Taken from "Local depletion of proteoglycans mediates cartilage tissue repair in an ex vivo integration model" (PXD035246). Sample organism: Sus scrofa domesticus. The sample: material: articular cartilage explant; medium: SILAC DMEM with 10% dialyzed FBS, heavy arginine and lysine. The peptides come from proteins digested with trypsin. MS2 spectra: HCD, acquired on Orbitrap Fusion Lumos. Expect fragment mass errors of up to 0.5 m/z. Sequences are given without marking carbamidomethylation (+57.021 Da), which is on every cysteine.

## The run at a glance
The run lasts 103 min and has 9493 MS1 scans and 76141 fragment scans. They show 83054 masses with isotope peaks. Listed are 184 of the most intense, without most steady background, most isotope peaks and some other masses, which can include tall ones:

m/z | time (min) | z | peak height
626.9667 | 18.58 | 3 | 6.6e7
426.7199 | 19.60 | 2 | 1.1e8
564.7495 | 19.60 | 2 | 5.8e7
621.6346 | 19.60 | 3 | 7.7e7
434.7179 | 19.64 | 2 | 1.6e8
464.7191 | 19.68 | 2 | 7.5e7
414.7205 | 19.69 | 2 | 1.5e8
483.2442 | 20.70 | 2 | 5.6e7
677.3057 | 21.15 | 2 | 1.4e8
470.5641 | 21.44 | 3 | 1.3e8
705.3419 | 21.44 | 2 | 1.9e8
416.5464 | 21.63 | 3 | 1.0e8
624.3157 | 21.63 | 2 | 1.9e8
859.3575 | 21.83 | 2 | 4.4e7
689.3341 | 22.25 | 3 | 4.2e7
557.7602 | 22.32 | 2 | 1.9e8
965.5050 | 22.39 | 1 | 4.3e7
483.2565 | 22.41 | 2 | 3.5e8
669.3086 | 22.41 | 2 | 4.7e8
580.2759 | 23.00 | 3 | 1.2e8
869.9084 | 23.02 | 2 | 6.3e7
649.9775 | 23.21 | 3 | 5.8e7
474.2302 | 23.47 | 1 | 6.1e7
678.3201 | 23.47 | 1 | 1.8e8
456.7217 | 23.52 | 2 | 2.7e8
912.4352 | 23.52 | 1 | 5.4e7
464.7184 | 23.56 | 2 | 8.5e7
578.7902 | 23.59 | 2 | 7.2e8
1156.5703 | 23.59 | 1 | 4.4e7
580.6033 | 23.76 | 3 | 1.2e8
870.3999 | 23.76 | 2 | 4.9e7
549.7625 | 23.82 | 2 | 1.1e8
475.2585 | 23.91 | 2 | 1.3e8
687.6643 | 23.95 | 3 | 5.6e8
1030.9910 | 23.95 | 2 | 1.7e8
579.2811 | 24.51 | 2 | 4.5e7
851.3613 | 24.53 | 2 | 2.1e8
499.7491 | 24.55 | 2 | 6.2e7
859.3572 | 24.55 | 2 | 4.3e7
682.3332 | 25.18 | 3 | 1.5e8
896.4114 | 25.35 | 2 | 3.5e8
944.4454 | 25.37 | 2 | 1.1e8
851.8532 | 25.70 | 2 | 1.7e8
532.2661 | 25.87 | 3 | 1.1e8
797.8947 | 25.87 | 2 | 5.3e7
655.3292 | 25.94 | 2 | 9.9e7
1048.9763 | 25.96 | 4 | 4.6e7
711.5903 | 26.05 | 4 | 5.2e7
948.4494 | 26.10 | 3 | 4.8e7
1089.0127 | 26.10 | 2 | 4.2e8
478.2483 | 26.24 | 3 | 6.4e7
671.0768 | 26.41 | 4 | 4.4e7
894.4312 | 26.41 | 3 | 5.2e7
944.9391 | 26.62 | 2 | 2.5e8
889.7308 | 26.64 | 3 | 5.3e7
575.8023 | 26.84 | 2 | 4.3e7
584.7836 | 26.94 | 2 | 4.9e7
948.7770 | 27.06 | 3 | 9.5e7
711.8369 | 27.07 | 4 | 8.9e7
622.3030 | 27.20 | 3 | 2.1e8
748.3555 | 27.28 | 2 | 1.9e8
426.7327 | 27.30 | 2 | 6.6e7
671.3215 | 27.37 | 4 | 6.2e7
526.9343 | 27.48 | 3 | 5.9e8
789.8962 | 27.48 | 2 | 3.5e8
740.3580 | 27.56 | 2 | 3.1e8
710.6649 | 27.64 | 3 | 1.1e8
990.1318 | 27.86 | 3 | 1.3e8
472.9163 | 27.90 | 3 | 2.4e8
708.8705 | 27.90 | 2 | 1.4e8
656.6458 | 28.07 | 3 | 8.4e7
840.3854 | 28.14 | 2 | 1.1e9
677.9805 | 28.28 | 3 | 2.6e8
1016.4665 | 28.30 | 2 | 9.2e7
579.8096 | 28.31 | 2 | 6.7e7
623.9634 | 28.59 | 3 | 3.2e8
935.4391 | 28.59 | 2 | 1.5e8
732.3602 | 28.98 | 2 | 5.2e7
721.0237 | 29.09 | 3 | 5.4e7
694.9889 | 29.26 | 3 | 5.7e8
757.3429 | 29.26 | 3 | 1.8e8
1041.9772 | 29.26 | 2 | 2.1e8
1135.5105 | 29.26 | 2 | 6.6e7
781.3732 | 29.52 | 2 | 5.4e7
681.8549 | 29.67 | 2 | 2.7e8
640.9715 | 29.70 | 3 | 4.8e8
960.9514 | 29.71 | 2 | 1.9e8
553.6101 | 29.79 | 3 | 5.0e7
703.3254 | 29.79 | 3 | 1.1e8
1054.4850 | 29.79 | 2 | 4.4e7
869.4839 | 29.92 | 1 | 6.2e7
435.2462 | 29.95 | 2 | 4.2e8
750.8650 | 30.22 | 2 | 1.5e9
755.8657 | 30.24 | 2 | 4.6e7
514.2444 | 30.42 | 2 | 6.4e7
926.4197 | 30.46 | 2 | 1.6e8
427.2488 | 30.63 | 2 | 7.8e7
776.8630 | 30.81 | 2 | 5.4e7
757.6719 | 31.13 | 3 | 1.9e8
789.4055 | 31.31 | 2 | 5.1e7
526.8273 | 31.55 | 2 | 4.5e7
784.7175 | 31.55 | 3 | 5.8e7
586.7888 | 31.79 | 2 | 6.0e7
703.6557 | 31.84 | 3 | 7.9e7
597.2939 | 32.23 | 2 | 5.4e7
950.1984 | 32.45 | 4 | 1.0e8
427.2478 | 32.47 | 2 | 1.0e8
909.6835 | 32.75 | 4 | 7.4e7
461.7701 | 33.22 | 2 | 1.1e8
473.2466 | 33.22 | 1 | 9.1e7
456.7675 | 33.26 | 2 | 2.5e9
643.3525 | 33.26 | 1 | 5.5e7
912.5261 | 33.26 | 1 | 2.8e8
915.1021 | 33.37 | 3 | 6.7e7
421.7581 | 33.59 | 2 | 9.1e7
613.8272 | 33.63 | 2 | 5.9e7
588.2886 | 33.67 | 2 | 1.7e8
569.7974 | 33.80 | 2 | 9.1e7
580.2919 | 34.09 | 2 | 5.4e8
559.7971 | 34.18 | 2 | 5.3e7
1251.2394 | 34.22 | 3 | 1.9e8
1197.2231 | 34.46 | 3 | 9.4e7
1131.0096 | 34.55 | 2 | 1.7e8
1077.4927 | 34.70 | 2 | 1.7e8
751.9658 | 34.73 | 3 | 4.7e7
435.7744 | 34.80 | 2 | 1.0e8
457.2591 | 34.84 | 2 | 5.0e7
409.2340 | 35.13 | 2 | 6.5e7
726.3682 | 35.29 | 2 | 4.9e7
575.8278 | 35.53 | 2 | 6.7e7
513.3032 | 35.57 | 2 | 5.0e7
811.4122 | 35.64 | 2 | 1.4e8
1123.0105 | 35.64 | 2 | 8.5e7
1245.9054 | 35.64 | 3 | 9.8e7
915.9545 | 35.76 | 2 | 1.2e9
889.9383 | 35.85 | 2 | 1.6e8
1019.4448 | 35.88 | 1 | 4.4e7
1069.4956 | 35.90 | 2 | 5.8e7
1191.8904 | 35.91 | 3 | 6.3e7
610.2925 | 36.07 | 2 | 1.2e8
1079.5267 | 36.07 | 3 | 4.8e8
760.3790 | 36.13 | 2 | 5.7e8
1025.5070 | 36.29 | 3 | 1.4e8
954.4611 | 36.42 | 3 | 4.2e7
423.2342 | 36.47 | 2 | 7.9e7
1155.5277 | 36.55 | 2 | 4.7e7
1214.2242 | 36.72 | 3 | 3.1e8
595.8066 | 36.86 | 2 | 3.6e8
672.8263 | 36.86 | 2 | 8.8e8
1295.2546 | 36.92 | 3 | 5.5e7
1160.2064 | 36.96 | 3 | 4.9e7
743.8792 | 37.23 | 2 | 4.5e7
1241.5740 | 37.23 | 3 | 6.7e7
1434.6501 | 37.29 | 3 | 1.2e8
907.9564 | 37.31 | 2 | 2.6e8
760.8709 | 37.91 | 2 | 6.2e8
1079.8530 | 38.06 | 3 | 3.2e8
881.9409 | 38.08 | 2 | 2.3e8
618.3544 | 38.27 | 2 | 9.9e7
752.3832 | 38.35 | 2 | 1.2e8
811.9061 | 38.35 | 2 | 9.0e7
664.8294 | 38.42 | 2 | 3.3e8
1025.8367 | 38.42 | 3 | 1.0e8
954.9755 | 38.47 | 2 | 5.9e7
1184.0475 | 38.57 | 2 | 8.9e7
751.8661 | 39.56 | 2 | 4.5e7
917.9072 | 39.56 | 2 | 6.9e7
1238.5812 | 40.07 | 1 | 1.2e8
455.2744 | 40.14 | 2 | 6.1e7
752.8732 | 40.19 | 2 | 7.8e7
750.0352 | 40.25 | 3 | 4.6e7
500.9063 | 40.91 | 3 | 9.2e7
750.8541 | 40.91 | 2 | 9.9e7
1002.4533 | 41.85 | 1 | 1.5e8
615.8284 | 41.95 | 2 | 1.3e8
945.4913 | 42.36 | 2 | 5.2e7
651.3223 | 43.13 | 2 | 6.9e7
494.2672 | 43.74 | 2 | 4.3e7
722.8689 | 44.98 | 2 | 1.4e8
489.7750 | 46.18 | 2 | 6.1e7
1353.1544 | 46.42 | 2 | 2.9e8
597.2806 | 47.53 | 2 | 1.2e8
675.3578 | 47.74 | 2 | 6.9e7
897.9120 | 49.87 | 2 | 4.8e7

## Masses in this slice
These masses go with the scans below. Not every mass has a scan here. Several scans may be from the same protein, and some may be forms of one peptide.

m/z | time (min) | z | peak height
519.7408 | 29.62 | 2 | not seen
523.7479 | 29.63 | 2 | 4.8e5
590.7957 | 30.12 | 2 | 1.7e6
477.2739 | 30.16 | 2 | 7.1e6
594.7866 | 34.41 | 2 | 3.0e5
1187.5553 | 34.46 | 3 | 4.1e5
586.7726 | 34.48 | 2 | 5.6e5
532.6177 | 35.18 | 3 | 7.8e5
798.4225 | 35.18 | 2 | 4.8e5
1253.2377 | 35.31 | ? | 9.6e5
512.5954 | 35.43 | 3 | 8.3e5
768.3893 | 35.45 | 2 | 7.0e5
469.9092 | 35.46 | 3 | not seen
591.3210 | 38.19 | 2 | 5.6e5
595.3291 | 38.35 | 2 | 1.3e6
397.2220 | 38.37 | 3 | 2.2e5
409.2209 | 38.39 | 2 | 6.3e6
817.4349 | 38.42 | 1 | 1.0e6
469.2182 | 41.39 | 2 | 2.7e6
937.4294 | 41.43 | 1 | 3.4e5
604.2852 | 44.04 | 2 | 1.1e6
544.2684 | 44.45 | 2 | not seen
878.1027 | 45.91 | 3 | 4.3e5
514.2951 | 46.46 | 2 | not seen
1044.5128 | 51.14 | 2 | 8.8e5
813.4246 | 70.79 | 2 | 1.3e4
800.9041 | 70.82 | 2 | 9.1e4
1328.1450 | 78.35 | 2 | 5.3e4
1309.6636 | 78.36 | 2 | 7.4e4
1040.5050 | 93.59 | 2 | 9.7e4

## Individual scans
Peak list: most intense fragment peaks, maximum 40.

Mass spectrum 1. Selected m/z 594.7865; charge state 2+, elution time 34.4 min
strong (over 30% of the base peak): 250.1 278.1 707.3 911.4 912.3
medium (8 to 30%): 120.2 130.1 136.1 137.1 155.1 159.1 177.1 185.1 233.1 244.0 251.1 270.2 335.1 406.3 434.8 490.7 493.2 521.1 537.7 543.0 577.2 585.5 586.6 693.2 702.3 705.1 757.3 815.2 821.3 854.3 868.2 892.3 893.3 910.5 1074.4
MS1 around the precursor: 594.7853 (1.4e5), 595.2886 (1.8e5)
Peak labels: y1 +K[Label:13C(6)15N(2)] (155.1) | y2 +D (270.2) | y3 +K[Label:13C(6)15N(2)] (406.3) | y4 +D (521.1) | y5 +W (707.3) | y6 +F (854.3) | y7 +G (911.4) | y8 +Y (1074.4) | y8²⁺ (537.7) | b2 +NY (278.1) | b3 +G (335.1) | a2 (250.1) | immonium F (120.2) | immonium Y (136.1) | immonium W (159.1) | y7 M+1 (912.3)
Best match: NYGFWDK[Label:13C(6)15N(2)]DK[Label:13C(6)15N(2)]
Confidence in the match: firm

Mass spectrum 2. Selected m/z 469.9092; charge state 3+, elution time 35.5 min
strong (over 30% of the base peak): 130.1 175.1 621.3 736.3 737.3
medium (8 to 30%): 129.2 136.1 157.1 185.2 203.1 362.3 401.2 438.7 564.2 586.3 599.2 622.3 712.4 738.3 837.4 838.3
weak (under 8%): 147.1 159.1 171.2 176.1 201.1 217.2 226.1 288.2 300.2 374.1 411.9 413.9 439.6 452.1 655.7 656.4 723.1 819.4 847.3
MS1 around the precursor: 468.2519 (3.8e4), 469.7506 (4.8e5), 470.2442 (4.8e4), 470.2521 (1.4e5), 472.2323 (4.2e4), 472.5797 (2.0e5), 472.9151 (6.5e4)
Peak labels: y1 +K (147.1) | y3 +LN (374.1) | y5 +LV (586.3) | y11²⁺ (655.7) | b6 (723.1) | b6²⁺ (362.3) | y1-H2O (129.2) | a2 (185.2)
Best match: PDEEDHVLVLNK
Confidence in the match: good

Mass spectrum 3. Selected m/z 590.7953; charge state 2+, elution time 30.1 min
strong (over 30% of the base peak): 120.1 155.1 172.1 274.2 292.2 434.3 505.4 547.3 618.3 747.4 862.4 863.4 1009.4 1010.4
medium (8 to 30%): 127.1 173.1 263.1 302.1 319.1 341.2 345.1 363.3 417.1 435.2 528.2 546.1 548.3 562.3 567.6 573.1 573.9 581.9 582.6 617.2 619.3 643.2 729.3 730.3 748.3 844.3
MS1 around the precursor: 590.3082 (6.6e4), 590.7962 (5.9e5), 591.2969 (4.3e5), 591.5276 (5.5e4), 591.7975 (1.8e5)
Peak labels: y1 +K[Label:13C(6)15N(2)] (155.1) | y2 +H (292.2) | y3 +A (363.3) | y4 +A (434.3) | y5 +L (547.3) | y6 +A (618.3) | y8 +DE (862.4) | y9 +F (1009.4) | y9²⁺ (505.4) | y10²⁺ +N (562.3) | b2 +GN (172.1) | b3 +F (319.1) | y3-H2O (345.1) | b3-NH3 (302.1) | b4-NH3 (417.1) | b5-NH3 (546.1) | b6-NH3 (617.2) | b7-H2O (729.3) | y2-H2O or y5²⁺ (274.2) | y7 or b7 (747.4) | parent-H2O²⁺ (581.9) | immonium F (120.1) | y4 M+1 (435.2) | y5 M+1 (548.3) | y6 M+1 (619.3) | y8 M+1 (863.4) | y9 M+1 (1010.4)
Best match: GNFDEALAAHK[Label:13C(6)15N(2)]
Confidence in the match: firm

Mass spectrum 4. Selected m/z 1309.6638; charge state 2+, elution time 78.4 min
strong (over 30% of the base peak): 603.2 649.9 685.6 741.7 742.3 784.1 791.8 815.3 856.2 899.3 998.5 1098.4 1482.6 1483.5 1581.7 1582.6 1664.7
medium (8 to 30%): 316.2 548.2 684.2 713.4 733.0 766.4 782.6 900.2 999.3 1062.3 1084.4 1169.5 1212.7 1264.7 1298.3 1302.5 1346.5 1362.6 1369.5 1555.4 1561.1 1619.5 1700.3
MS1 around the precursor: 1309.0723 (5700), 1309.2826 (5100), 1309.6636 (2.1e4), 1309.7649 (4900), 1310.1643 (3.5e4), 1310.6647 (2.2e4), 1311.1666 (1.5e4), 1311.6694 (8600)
Peak labels: b8 (713.4) | b9 +A (784.1) | b10 +D (899.3) | b13 +GAA (1098.4) | b14 +A (1169.5) | b16 +EA (1369.5) | b17 +L (1482.6) | b18 +V (1581.7) | y13-H2O (1302.5) | b10 M+1 (900.2) | b17 M+1 (1483.5) | b18 M+1 (1582.6)
Best match: TGPAATTLADGAAAEALVESSEVAVIGF
Confidence in the match: good

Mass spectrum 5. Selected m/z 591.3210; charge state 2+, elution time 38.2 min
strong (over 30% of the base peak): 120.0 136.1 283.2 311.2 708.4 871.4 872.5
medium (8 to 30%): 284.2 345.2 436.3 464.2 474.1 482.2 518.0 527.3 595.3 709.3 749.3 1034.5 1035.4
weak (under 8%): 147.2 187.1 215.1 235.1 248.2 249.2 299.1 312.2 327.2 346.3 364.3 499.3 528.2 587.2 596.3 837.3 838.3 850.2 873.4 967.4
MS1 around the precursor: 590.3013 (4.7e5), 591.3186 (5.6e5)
Peak labels: y1 +K (147.2) | y2 +T (248.2) | y3 +P (345.2) | y4 +H (482.2) | y5 +I (595.3) | y6 +L (708.4) | y7 +Y (871.4) | y7²⁺ (436.3) | y8 +Y (1034.5) | y8²⁺ (518.0) | b2 +FY (311.2) | b3 +Y (474.1) | b4 +L (587.2) | b6 +IH (837.3) | y3-H2O (327.2) | y4-H2O (464.2) | a2 (283.2) | immonium Y (136.1) | y5 M+1 (596.3) | y6 M+1 (709.3) | y7 M+1 (872.5)
Best match: FYYLIHPTK
Confidence in the match: firm

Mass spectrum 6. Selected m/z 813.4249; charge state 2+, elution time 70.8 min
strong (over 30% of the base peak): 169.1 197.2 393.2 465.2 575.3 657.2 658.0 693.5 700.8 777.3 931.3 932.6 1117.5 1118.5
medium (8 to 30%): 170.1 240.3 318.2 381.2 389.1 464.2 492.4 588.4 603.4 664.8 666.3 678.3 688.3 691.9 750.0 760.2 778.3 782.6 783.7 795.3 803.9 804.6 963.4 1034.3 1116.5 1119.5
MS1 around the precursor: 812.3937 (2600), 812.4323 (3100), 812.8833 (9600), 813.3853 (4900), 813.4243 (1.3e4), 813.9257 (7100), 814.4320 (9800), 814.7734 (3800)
Peak labels: y2 +YK[Label:13C(6)15N(2)] (318.2) | y3 +A (389.1) | y5 +GE (575.3) | y6 +L (688.3) | y8 +DQ (931.3) | y9 +W (1117.5) | y11²⁺ +PV (657.2) | b4-NH3 (393.2) | b6-NH3 (678.3) | parent-H2O²⁺ (804.6) | y9 M+1 (1118.5)
Best match: QLAPVWDQLGEAYK[Label:13C(6)15N(2)]
Confidence in the match: firm

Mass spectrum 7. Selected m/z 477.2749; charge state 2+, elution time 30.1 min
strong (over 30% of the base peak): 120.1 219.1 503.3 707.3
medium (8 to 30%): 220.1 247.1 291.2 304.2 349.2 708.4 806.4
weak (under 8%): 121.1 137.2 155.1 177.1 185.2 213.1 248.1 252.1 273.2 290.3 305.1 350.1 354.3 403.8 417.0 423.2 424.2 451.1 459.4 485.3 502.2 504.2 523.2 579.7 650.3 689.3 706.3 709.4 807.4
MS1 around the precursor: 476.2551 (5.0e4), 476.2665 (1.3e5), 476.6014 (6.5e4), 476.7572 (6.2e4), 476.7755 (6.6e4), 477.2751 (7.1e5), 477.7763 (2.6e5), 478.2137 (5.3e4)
Peak labels: y1 +K[Label:13C(6)15N(2)] (155.1) | y2 +K[Label:13C(6)15N(2)] (291.2) | y4 +PD (503.3) | y5 +F (650.3) | y6 +G (707.3) | y6²⁺ (354.3) | y7 +V (806.4) | y7²⁺ (403.8) | b2 +FV (247.1) | b3 +G (304.2) | b4 +F (451.1) | y2-H2O (273.2) | y4-H2O (485.3) | y6-H2O (689.3) | a2 (219.1) | a4 (423.2) | y4 M+1 (504.2) | y6 M+1 (708.4) | y7 M+1 (807.4)
Best match: FVGFPDK[Label:13C(6)15N(2)]K[Label:13C(6)15N(2)]
Confidence in the match: firm

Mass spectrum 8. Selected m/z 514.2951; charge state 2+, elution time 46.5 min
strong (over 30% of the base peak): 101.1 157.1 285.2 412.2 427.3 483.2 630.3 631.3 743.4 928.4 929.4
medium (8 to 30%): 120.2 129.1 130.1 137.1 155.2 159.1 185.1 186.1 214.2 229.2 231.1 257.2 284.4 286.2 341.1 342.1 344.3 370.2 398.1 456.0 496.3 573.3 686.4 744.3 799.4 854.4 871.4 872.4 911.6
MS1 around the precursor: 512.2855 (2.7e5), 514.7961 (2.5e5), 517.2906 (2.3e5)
Peak labels: y1 +K[Label:13C(6)15N(2)] (155.2) | y2 +W (341.1) | y3 +A (412.2) | y4 +A (483.2) | y5 +F (630.3) | y6 +I (743.4) | y7 +Q (871.4) | y8 +G (928.4) | b2 +VG (157.1) | b3 +Q (285.2) | b4 +I (398.1) | y1-H2O (137.1) | y7-NH3 (854.4) | a2 (129.1) | a3 (257.2) | a4 (370.2) | immonium W (159.1) | y5 M+1 (631.3) | y6 M+1 (744.3) | y7 M+1 (872.4) | y8 M+1 (929.4)
Best match: VGQIFAAWK[Label:13C(6)15N(2)]
Confidence in the match: firm

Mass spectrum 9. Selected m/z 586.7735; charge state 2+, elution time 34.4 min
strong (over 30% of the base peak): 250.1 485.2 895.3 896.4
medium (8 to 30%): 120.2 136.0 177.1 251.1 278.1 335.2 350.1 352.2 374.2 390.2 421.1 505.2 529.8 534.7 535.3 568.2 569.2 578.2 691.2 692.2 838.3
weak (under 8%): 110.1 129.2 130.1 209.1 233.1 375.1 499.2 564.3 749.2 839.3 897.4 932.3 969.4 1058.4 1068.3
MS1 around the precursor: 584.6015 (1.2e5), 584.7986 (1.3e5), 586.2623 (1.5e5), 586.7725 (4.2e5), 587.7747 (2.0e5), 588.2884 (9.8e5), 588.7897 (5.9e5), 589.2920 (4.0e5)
Against scan 1, the neutral mass is about 16.03 Da lighter. The peaks in common include scan 1's b2 and b3. Moved by the same mass: scan 1's y3 to 390.2, y4 to 505.2, y5 to 691.2, y6 to 838.3, y7 to 895.3.
Peak labels: y3 +KDK (390.2) | y4 +D (505.2) | y5 +W (691.2) | y6 +F (838.3) | y7 +G (895.3) | y8 +Y (1058.4) | y8²⁺ (529.8) | b2 +NY (278.1) | b3 +G (335.2) | y1-H2O (129.2) | a2 (250.1) | immonium F (120.2) | immonium Y (136.0) | y5 M+1 (692.2) | y6 M+1 (839.3) | y7 M+1 (896.4)
Best match: NYGFWDKDK
Confidence in the match: firm

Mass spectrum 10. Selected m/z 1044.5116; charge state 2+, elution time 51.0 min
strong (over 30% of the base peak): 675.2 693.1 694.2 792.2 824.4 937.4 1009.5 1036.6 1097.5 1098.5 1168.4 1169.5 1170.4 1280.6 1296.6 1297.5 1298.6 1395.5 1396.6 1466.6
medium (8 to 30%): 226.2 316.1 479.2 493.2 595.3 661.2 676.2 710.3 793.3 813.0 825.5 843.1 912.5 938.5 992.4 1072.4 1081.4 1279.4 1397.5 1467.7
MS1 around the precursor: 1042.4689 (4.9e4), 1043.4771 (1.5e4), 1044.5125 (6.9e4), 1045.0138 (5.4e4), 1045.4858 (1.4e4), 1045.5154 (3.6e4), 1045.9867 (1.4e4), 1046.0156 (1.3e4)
Peak labels: y2 +AK[Label:13C(6)15N(2)] (226.2) | y6 (595.3) | y7 +D (710.3) | y8 +N (824.4) | y9 +L (937.4) | y10 +C (1097.5) | y11 +A (1168.4) | y12 +Q (1296.6) | y13 +V (1395.5) | y14 +A (1466.6) | b4 (493.2) | b6 +EA (693.1) | b7 +V (792.2) | b6-H2O (675.2) | b6-H2O M+1 (676.2) | b7 M+1 (793.3) | y8 M+1 (825.5) | y9 M+1 (938.5) | y10 M+1 (1098.5) | y11 M+1 (1169.5) | y13 M+1 (1396.6) | y14 M+1 (1467.7)
Best match: LTYDEAVQACLNDGAQIAK[Label:13C(6)15N(2)]
Confidence in the match: firm

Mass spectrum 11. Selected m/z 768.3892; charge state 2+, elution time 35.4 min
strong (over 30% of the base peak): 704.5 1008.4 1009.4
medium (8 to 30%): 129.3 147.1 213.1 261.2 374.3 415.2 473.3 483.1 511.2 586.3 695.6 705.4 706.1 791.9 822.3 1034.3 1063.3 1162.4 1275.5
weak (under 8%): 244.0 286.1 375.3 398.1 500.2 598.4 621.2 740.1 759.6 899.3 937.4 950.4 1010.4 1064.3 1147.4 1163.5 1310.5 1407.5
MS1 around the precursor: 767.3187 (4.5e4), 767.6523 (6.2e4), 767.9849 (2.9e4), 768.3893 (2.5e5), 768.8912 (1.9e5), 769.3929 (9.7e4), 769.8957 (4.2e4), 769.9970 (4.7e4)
Compared with scan 2, this peptide measures about 128.06 Da heavier. Shared peaks include that scan's y1, y3 and y5.
Peak labels: y1 +K (147.1) | y2 +N (261.2) | y3 +L (374.3) | y4 +V (473.3) | y5 +L (586.3) | y7 +HV (822.3) | y8 +D (937.4) | y10²⁺ +EE (598.4) | y11 +D (1310.5) | y12 +P (1407.5) | y12²⁺ (704.5) | y13²⁺ +A (740.1) | b9 (950.4) | b10 +L (1063.3) | b11 +V (1162.4) | b12 +L (1275.5) | y2-NH3 (244.0) | b2 or y1-H2O (129.3) | b13²⁺ or y12-H2O²⁺ (695.6) | parent-H2O²⁺ (759.6) | y3 M+1 (375.3) | b10 M+1 (1064.3) | b11 M+1 (1163.5)
Best match: GAPDEEDHVLVLNK
Confidence in the match: firm

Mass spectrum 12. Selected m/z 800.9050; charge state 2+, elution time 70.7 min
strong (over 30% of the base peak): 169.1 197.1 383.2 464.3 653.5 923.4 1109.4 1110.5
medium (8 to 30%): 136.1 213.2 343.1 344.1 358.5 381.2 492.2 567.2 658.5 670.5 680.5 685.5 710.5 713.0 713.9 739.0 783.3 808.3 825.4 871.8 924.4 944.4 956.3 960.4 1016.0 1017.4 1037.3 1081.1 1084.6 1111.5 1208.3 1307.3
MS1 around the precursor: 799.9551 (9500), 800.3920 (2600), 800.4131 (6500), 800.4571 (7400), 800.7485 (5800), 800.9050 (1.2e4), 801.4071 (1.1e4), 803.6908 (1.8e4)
Peak labels: y3 +AYK (381.2) | y5 +GE (567.2) | y6 +L (680.5) | y7 +Q (808.3) | y8 +D (923.4) | y9 +W (1109.4) | y10 +V (1208.3) | y11²⁺ +P (653.5) | b5 (492.2) | b9-NH3 (1017.4) | a2 (197.1) | a5 (464.3) | immonium Y (136.1) | y8 M+1 (924.4) | y9 M+1 (1110.5)
Best match: [Gln->pyro-Glu]-QLAPVWDQLGEAYK
Confidence in the match: firm

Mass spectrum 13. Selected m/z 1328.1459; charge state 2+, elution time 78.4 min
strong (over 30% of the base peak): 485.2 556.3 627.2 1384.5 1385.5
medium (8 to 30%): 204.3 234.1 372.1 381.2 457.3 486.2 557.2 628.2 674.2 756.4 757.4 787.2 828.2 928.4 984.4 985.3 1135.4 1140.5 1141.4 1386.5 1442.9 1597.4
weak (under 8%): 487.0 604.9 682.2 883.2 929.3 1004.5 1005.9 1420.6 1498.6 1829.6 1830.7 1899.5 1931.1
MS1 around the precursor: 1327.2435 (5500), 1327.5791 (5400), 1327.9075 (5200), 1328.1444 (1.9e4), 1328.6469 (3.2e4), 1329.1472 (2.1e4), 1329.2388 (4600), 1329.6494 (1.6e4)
Peak labels: y2 +SK (234.1) | y3 +F (381.2) | y6 +SDV (682.2) | y8 +SN (883.2) | y9 +T (984.4) | y13 (1384.5) | b3 +[Gln->pyro-Glu]-QFL (372.1) | b4 +L (485.2) | b5 +A (556.3) | b6 +A (627.2) | b7 +E (756.4) | b9 +AT (928.4) | y19-H2O²⁺ (1005.9) | b14-NH3 (1498.6) | a4 (457.3) | y11 or b11-H2O (1140.5) | b4 M+1 (486.2) | b5 M+1 (557.2) | b6 M+1 (628.2) | b7 M+1 (757.4) | b9 M+1 (929.3) | y13 M+1 (1385.5)
Best match: [Gln->pyro-Glu]-QFLLAAEATDDIPFGVTSNSDVFSK
Confidence in the match: firm

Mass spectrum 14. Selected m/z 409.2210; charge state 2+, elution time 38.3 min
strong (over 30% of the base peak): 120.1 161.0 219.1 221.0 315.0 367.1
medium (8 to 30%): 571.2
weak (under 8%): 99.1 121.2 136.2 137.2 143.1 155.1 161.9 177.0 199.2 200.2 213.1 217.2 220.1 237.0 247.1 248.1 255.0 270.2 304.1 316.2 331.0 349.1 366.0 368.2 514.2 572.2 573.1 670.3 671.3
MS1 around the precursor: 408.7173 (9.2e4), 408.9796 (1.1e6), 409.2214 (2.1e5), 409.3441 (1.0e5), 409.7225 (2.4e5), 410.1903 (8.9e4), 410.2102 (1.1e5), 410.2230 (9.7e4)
Relative to scan 7, the neutral mass is about 136.11 Da lighter. Recurring here: that scan's b2 and y1. Shifted by that mass: scan 7's y4 to 367.1 (y3 here), y6 to 571.2 (y5 here), y7 to 670.3 (y6 here).
Peak labels: y1 +K[Label:13C(6)15N(2)] (155.1) | y2 +D (270.2) | y3 +P (367.1) | y5 +GF (571.2) | y6 +V (670.3) | b2 +FV (247.1) | y1-H2O (137.2) | y3-H2O (349.1) | a2 (219.1) | y3 M+1 (368.2) | y5 M+1 (572.2) | y6 M+1 (671.3)
Best match: FVGFPDK[Label:13C(6)15N(2)]
Confidence in the match: firm

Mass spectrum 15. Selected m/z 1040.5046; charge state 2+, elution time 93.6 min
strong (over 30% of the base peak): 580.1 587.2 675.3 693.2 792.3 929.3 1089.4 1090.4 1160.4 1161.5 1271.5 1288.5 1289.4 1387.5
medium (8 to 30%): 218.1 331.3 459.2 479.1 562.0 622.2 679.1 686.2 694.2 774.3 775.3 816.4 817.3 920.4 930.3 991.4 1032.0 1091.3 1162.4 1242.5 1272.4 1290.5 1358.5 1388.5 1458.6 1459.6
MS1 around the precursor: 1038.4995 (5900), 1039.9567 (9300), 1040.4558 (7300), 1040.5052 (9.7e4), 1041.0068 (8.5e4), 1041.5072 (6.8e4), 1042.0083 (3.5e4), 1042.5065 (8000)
Relative to scan 10, this peptide measures about 8.01 Da lighter. Recurring here: scan 10's b6 and b7. Shifted by that mass: that scan's y2 to 218.1, y6 to 587.2, y8 to 816.4, y9 to 929.3, y10 to 1089.4.
Peak labels: y2 +AK (218.1) | y3 +I (331.3) | y4 +Q (459.2) | y6 +GA (587.2) | y8 +ND (816.4) | y9 +L (929.3) | y10 +C (1089.4) | y11 +A (1160.4) | y12 +Q (1288.5) | y13 +V (1387.5) | y14 +A (1458.6) | b5 (622.2) | b6 +A (693.2) | b7 +V (792.3) | b8 +Q (920.4) | b9 +A (991.4) | y12-NH3 (1271.5) | b7-H2O (774.3) | b6 M+1 (694.2) | y8 M+1 (817.3) | y9 M+1 (930.3) | y10 M+1 (1090.4) | y12-NH3 M+1 (1272.4) | y12 M+1 (1289.4) | y13 M+1 (1388.5)
Best match: LTYDEAVQACLNDGAQIAK
Confidence in the match: firm

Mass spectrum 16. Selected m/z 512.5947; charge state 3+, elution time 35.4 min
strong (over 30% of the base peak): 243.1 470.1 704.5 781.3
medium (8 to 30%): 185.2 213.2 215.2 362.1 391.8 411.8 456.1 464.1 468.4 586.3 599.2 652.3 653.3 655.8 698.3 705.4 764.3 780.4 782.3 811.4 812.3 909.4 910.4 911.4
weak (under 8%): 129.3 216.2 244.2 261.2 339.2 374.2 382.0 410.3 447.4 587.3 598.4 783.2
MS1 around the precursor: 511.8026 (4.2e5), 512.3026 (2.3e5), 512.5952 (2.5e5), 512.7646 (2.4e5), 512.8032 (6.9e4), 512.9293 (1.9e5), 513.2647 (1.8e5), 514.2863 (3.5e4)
Same neutral mass as scan 11, at another charge and at about the same time. Recurring here: scan 11's y2, y3, y5, y10²⁺ and y12²⁺.
Peak labels: y2 +NK (261.2) | y3 +L (374.2) | y5 +LV (586.3) | y7²⁺ +HV (411.8) | y10²⁺ +EED (598.4) | y11²⁺ +D (655.8) | y12²⁺ +P (704.5) | b5 (470.1) | b6 +E (599.2) | y2-H2O (243.1) | y5 M+1 (587.3)
Best match: GAPDEEDHVLVLNK
Confidence in the match: firm

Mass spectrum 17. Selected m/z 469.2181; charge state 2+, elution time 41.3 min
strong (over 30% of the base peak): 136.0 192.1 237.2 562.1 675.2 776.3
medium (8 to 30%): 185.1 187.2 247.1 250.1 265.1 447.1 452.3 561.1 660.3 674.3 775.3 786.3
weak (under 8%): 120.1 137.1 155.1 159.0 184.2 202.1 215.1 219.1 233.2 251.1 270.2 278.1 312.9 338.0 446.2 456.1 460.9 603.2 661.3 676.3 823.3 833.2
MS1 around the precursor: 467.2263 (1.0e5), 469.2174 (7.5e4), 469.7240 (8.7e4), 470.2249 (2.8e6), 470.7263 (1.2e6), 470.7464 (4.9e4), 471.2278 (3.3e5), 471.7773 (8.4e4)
Compared with scan 1, the neutral mass is about 251.14 Da lighter. Shared peaks include scan 1's b2, y1 and y2. Moved by the same mass: that scan's y5 to 456.1 (y3 here), y6 to 603.2 (y4 here), y7 to 660.3 (y5 here), y8 to 823.3 (y6 here).
Peak labels: y1 +K[Label:13C(6)15N(2)] (155.1) | y2 +D (270.2) | y3 +W (456.1) | y4 +F (603.2) | y5 +G (660.3) | y6 +Y (823.3) | b2 +NY (278.1) | a2 (250.1) | immonium F (120.1) | immonium Y (136.0) | immonium W (159.0) | y5 M+1 (661.3)
Best match: NYGFWDK[Label:13C(6)15N(2)]
Confidence in the match: good

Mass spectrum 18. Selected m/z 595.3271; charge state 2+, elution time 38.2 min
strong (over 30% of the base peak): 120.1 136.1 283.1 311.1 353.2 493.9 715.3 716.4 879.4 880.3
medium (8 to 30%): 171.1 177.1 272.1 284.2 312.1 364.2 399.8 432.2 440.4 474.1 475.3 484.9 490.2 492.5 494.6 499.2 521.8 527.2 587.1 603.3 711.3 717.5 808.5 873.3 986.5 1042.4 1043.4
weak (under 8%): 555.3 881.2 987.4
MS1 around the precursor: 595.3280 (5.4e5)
Against scan 5, the neutral mass is about 8.01 Da heavier. Shared peaks include that scan's b2, b3 and b4. Moved by the same mass: scan 5's y3 to 353.2, y4 to 490.2, y5 to 603.3, y6 to 716.4, y7 to 879.4.
Peak labels: y3 +PTK[Label:13C(6)15N(2)] (353.2) | y4 +H (490.2) | y5 +I (603.3) | y6 +L (716.4) | y7 +Y (879.4) | y7²⁺ (440.4) | y8 +Y (1042.4) | y8²⁺ (521.8) | b2 +FY (311.1) | b3 +Y (474.1) | b4 +L (587.1) | a2 (283.1) | immonium Y (136.1) | y6 M+1 (717.5) | y7 M+1 (880.3) | y8 M+1 (1043.4)
Best match: FYYLIHPTK[Label:13C(6)15N(2)]
Confidence in the match: firm

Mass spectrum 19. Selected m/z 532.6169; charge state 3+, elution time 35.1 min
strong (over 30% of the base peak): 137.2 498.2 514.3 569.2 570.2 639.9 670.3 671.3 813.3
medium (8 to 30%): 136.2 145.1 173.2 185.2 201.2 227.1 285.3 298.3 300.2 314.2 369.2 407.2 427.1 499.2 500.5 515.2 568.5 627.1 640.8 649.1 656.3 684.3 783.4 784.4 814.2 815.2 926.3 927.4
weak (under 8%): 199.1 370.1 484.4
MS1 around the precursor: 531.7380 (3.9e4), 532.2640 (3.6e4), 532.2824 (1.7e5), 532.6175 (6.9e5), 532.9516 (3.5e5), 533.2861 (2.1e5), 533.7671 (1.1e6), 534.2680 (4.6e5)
Peak labels: y1 +R[Label:13C(6)15N(4)] (185.2) | y3 +AI (369.2) | y4 +E (498.2) | y5 +A (569.2) | y5²⁺ (285.3) | y6 +T (670.3) | y7 +L (783.4) | y12²⁺ (649.1) | b2 +YK[Label:13C(6)15N(2)] (300.2) | b3²⁺ +P (199.1) | b6 +ESA (684.3) | b7 +E (813.3) | b7²⁺ (407.2) | b8 +L (926.3) | b9²⁺ +T (514.3) | y12-H2O²⁺ (639.9) | a6 (656.3) | y2 or b5-H2O²⁺ (298.3) | y3 M+1 (370.1) | y4 M+1 (499.2) | y5 M+1 (570.2) | y6 M+1 (671.3) | y7 M+1 (784.4) | b7 M+1 (814.2) | b8 M+1 (927.4)
Best match: YK[Label:13C(6)15N(2)]PESAELTAEAIR[Label:13C(6)15N(4)]
Confidence in the match: firm

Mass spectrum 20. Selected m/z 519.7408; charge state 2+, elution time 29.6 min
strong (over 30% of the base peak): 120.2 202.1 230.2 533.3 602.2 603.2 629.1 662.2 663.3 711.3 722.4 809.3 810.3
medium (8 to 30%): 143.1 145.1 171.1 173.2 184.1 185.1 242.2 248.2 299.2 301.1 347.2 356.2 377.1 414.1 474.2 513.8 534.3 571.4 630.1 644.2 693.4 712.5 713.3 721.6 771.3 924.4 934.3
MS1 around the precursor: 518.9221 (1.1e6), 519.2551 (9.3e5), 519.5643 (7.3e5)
Peak labels: y2 +TK (248.2) | y3 +V (347.2) | y5 +GE (533.3) | y6 +E (662.2) | y7 +F (809.3) | y8 +D (924.4) | b2 +ND (230.2) | b3 +F (377.1) | y6-H2O (644.2) | a2 (202.1) | immonium F (120.2) | y5 M+1 (534.3) | y6 M+1 (663.3) | y7 M+1 (810.3)
Best match: NDFEGEVTK
Confidence in the match: firm

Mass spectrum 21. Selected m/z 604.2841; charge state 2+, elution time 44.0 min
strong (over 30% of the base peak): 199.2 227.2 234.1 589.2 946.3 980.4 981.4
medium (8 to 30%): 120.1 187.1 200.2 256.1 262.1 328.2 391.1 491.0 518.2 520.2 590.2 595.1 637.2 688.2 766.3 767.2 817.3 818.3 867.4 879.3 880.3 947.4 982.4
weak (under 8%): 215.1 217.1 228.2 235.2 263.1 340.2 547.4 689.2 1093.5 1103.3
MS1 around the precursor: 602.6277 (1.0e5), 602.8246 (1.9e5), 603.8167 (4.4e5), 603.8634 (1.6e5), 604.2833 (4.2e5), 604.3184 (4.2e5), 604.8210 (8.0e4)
Peak labels: y2 +AR[Label:13C(6)15N(4)] (256.1) | y4 +FD (518.2) | y5 +A (589.2) | y6 +V (688.2) | y7 +E (817.3) | y8 +E (946.3) | y9 +F (1093.5) | y9²⁺ (547.4) | b2 +NF (262.1) | b3 +E (391.1) | b4 +E (520.2) | a2 (234.1) | parent-H2O²⁺ (595.1) | immonium F (120.1) | y5 M+1 (590.2) | y6 M+1 (689.2) | y7 M+1 (818.3) | y8 M+1 (947.4)
Best match: NFEEVAFDAR[Label:13C(6)15N(4)]
Confidence in the match: firm

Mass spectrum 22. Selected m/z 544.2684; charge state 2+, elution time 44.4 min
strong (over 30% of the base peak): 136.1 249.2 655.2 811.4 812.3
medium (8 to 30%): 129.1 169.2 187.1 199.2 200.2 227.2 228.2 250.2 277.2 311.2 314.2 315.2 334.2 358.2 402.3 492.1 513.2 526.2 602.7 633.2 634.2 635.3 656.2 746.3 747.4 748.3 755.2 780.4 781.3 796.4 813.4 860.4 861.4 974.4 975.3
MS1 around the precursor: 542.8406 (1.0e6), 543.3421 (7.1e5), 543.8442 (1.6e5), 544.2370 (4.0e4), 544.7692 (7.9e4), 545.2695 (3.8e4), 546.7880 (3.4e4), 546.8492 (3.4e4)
Peak labels: y3 +CFR[Label:13C(6)15N(4)] (492.1) | y4 +Y (655.2) | y6 +GV (811.4) | y7 +Y (974.4) | b2 +LY (277.2) | b3 +G (334.2) | y2-H2O (314.2) | a2 (249.2) | immonium Y (136.1) | y4 M+1 (656.2) | y6 M+1 (812.3) | y7 M+1 (975.3)
Best match: LYGVYCFR[Label:13C(6)15N(4)]
Confidence in the match: firm

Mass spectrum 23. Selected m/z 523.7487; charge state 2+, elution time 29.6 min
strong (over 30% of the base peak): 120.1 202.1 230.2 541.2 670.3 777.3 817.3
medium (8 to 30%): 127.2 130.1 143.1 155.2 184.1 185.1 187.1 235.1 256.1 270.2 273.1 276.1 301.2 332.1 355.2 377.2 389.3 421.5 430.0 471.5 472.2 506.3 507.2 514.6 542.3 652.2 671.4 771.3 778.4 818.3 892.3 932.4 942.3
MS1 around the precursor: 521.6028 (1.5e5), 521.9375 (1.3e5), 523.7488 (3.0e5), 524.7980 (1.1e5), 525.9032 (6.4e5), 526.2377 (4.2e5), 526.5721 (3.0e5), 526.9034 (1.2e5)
Compared with scan 20, the neutral mass is about 8.02 Da heavier. The peaks in common include that scan's b2 and b3. Moved by the same mass: that scan's y2 to 256.1, y3 to 355.2, y5 to 541.2, y6 to 670.3, y7 to 817.3.
Peak labels: y1 +K[Label:13C(6)15N(2)] (155.2) | y2 +T (256.1) | y3 +V (355.2) | y5 +GE (541.2) | y6 +E (670.3) | y7 +F (817.3) | y8 +D (932.4) | b2 +ND (230.2) | b3 +F (377.2) | b8 (892.3) | a2 (202.1) | parent-H2O²⁺ (514.6) | immonium F (120.1) | y5 M+1 (542.3) | y6 M+1 (671.4) | y7 M+1 (818.3)
Best match: NDFEGEVTK[Label:13C(6)15N(2)]
Confidence in the match: firm

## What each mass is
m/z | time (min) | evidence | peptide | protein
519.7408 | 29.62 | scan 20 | NDFEGEVTK | P4HB
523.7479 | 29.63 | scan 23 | NDFEGEVTK[Label:13C(6)15N(2)] | P4HB
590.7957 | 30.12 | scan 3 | GNFDEALAAHK[Label:13C(6)15N(2)] | P4HB
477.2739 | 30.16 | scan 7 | FVGFPDK[Label:13C(6)15N(2)]K[Label:13C(6)15N(2)] | HAPLN1
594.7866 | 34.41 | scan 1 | NYGFWDK[Label:13C(6)15N(2)]DK[Label:13C(6)15N(2)] | HAPLN1
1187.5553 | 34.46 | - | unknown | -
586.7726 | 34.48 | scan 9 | NYGFWDKDK | HAPLN1
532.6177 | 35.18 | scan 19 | YK[Label:13C(6)15N(2)]PESAELTAEAIR[Label:13C(6)15N(4)] | P4HB
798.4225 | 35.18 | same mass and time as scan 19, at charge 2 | YK[Label:13C(6)15N(2)]PESAELTAEAIR[Label:13C(6)15N(4)] | P4HB
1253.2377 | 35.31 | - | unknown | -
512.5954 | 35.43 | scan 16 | GAPDEEDHVLVLNK | P4HB
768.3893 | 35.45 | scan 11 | GAPDEEDHVLVLNK | P4HB
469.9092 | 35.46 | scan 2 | PDEEDHVLVLNK | P4HB
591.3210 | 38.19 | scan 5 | FYYLIHPTK | HAPLN1
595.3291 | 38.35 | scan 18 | FYYLIHPTK[Label:13C(6)15N(2)] | HAPLN1
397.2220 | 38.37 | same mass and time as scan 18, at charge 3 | FYYLIHPTK[Label:13C(6)15N(2)] | HAPLN1
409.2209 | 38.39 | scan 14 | FVGFPDK[Label:13C(6)15N(2)] | HAPLN1
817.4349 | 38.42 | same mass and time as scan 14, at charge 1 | FVGFPDK[Label:13C(6)15N(2)] | HAPLN1
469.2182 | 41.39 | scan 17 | NYGFWDK[Label:13C(6)15N(2)] | HAPLN1
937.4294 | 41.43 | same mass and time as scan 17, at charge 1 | NYGFWDK[Label:13C(6)15N(2)] | HAPLN1
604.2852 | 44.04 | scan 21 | NFEEVAFDAR[Label:13C(6)15N(4)] | P4HB
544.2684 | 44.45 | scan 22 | LYGVYCFR[Label:13C(6)15N(4)] | HAPLN1
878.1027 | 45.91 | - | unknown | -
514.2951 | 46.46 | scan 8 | VGQIFAAWK[Label:13C(6)15N(2)] | HAPLN1
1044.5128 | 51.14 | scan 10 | LTYDEAVQACLNDGAQIAK[Label:13C(6)15N(2)] | HAPLN1
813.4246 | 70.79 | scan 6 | QLAPVWDQLGEAYK[Label:13C(6)15N(2)] | P4HB
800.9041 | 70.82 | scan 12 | [Gln->pyro-Glu]-QLAPVWDQLGEAYK | P4HB
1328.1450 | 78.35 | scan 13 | [Gln->pyro-Glu]-QFLLAAEATDDIPFGVTSNSDVFSK | P4HB
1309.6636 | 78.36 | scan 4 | TGPAATTLADGAAAEALVESSEVAVIGF | P4HB
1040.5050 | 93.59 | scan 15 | LTYDEAVQACLNDGAQIAK | HAPLN1

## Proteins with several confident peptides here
- Scans 1, 5, 7, 8, 9, 10, 14, 15, 17, 18 and 22: 8 peptides of Hyaluronan and proteoglycan link protein 1 (HAPLN1, P10859). These scans cover residues 237-245, 261-297, 334-341 and 344-351 of its 354 residues.
- Scans 2, 3, 4, 6, 11, 12, 13, 16, 19, 20, 21 and 23: 9 peptides of Protein disulfide-isomerase (P4HB, A0A8D1DZH8). These scans cover residues 18-42, 133-160, 171-195, 214-222, 327-340, 376-385 and 402-415 of its 623 residues.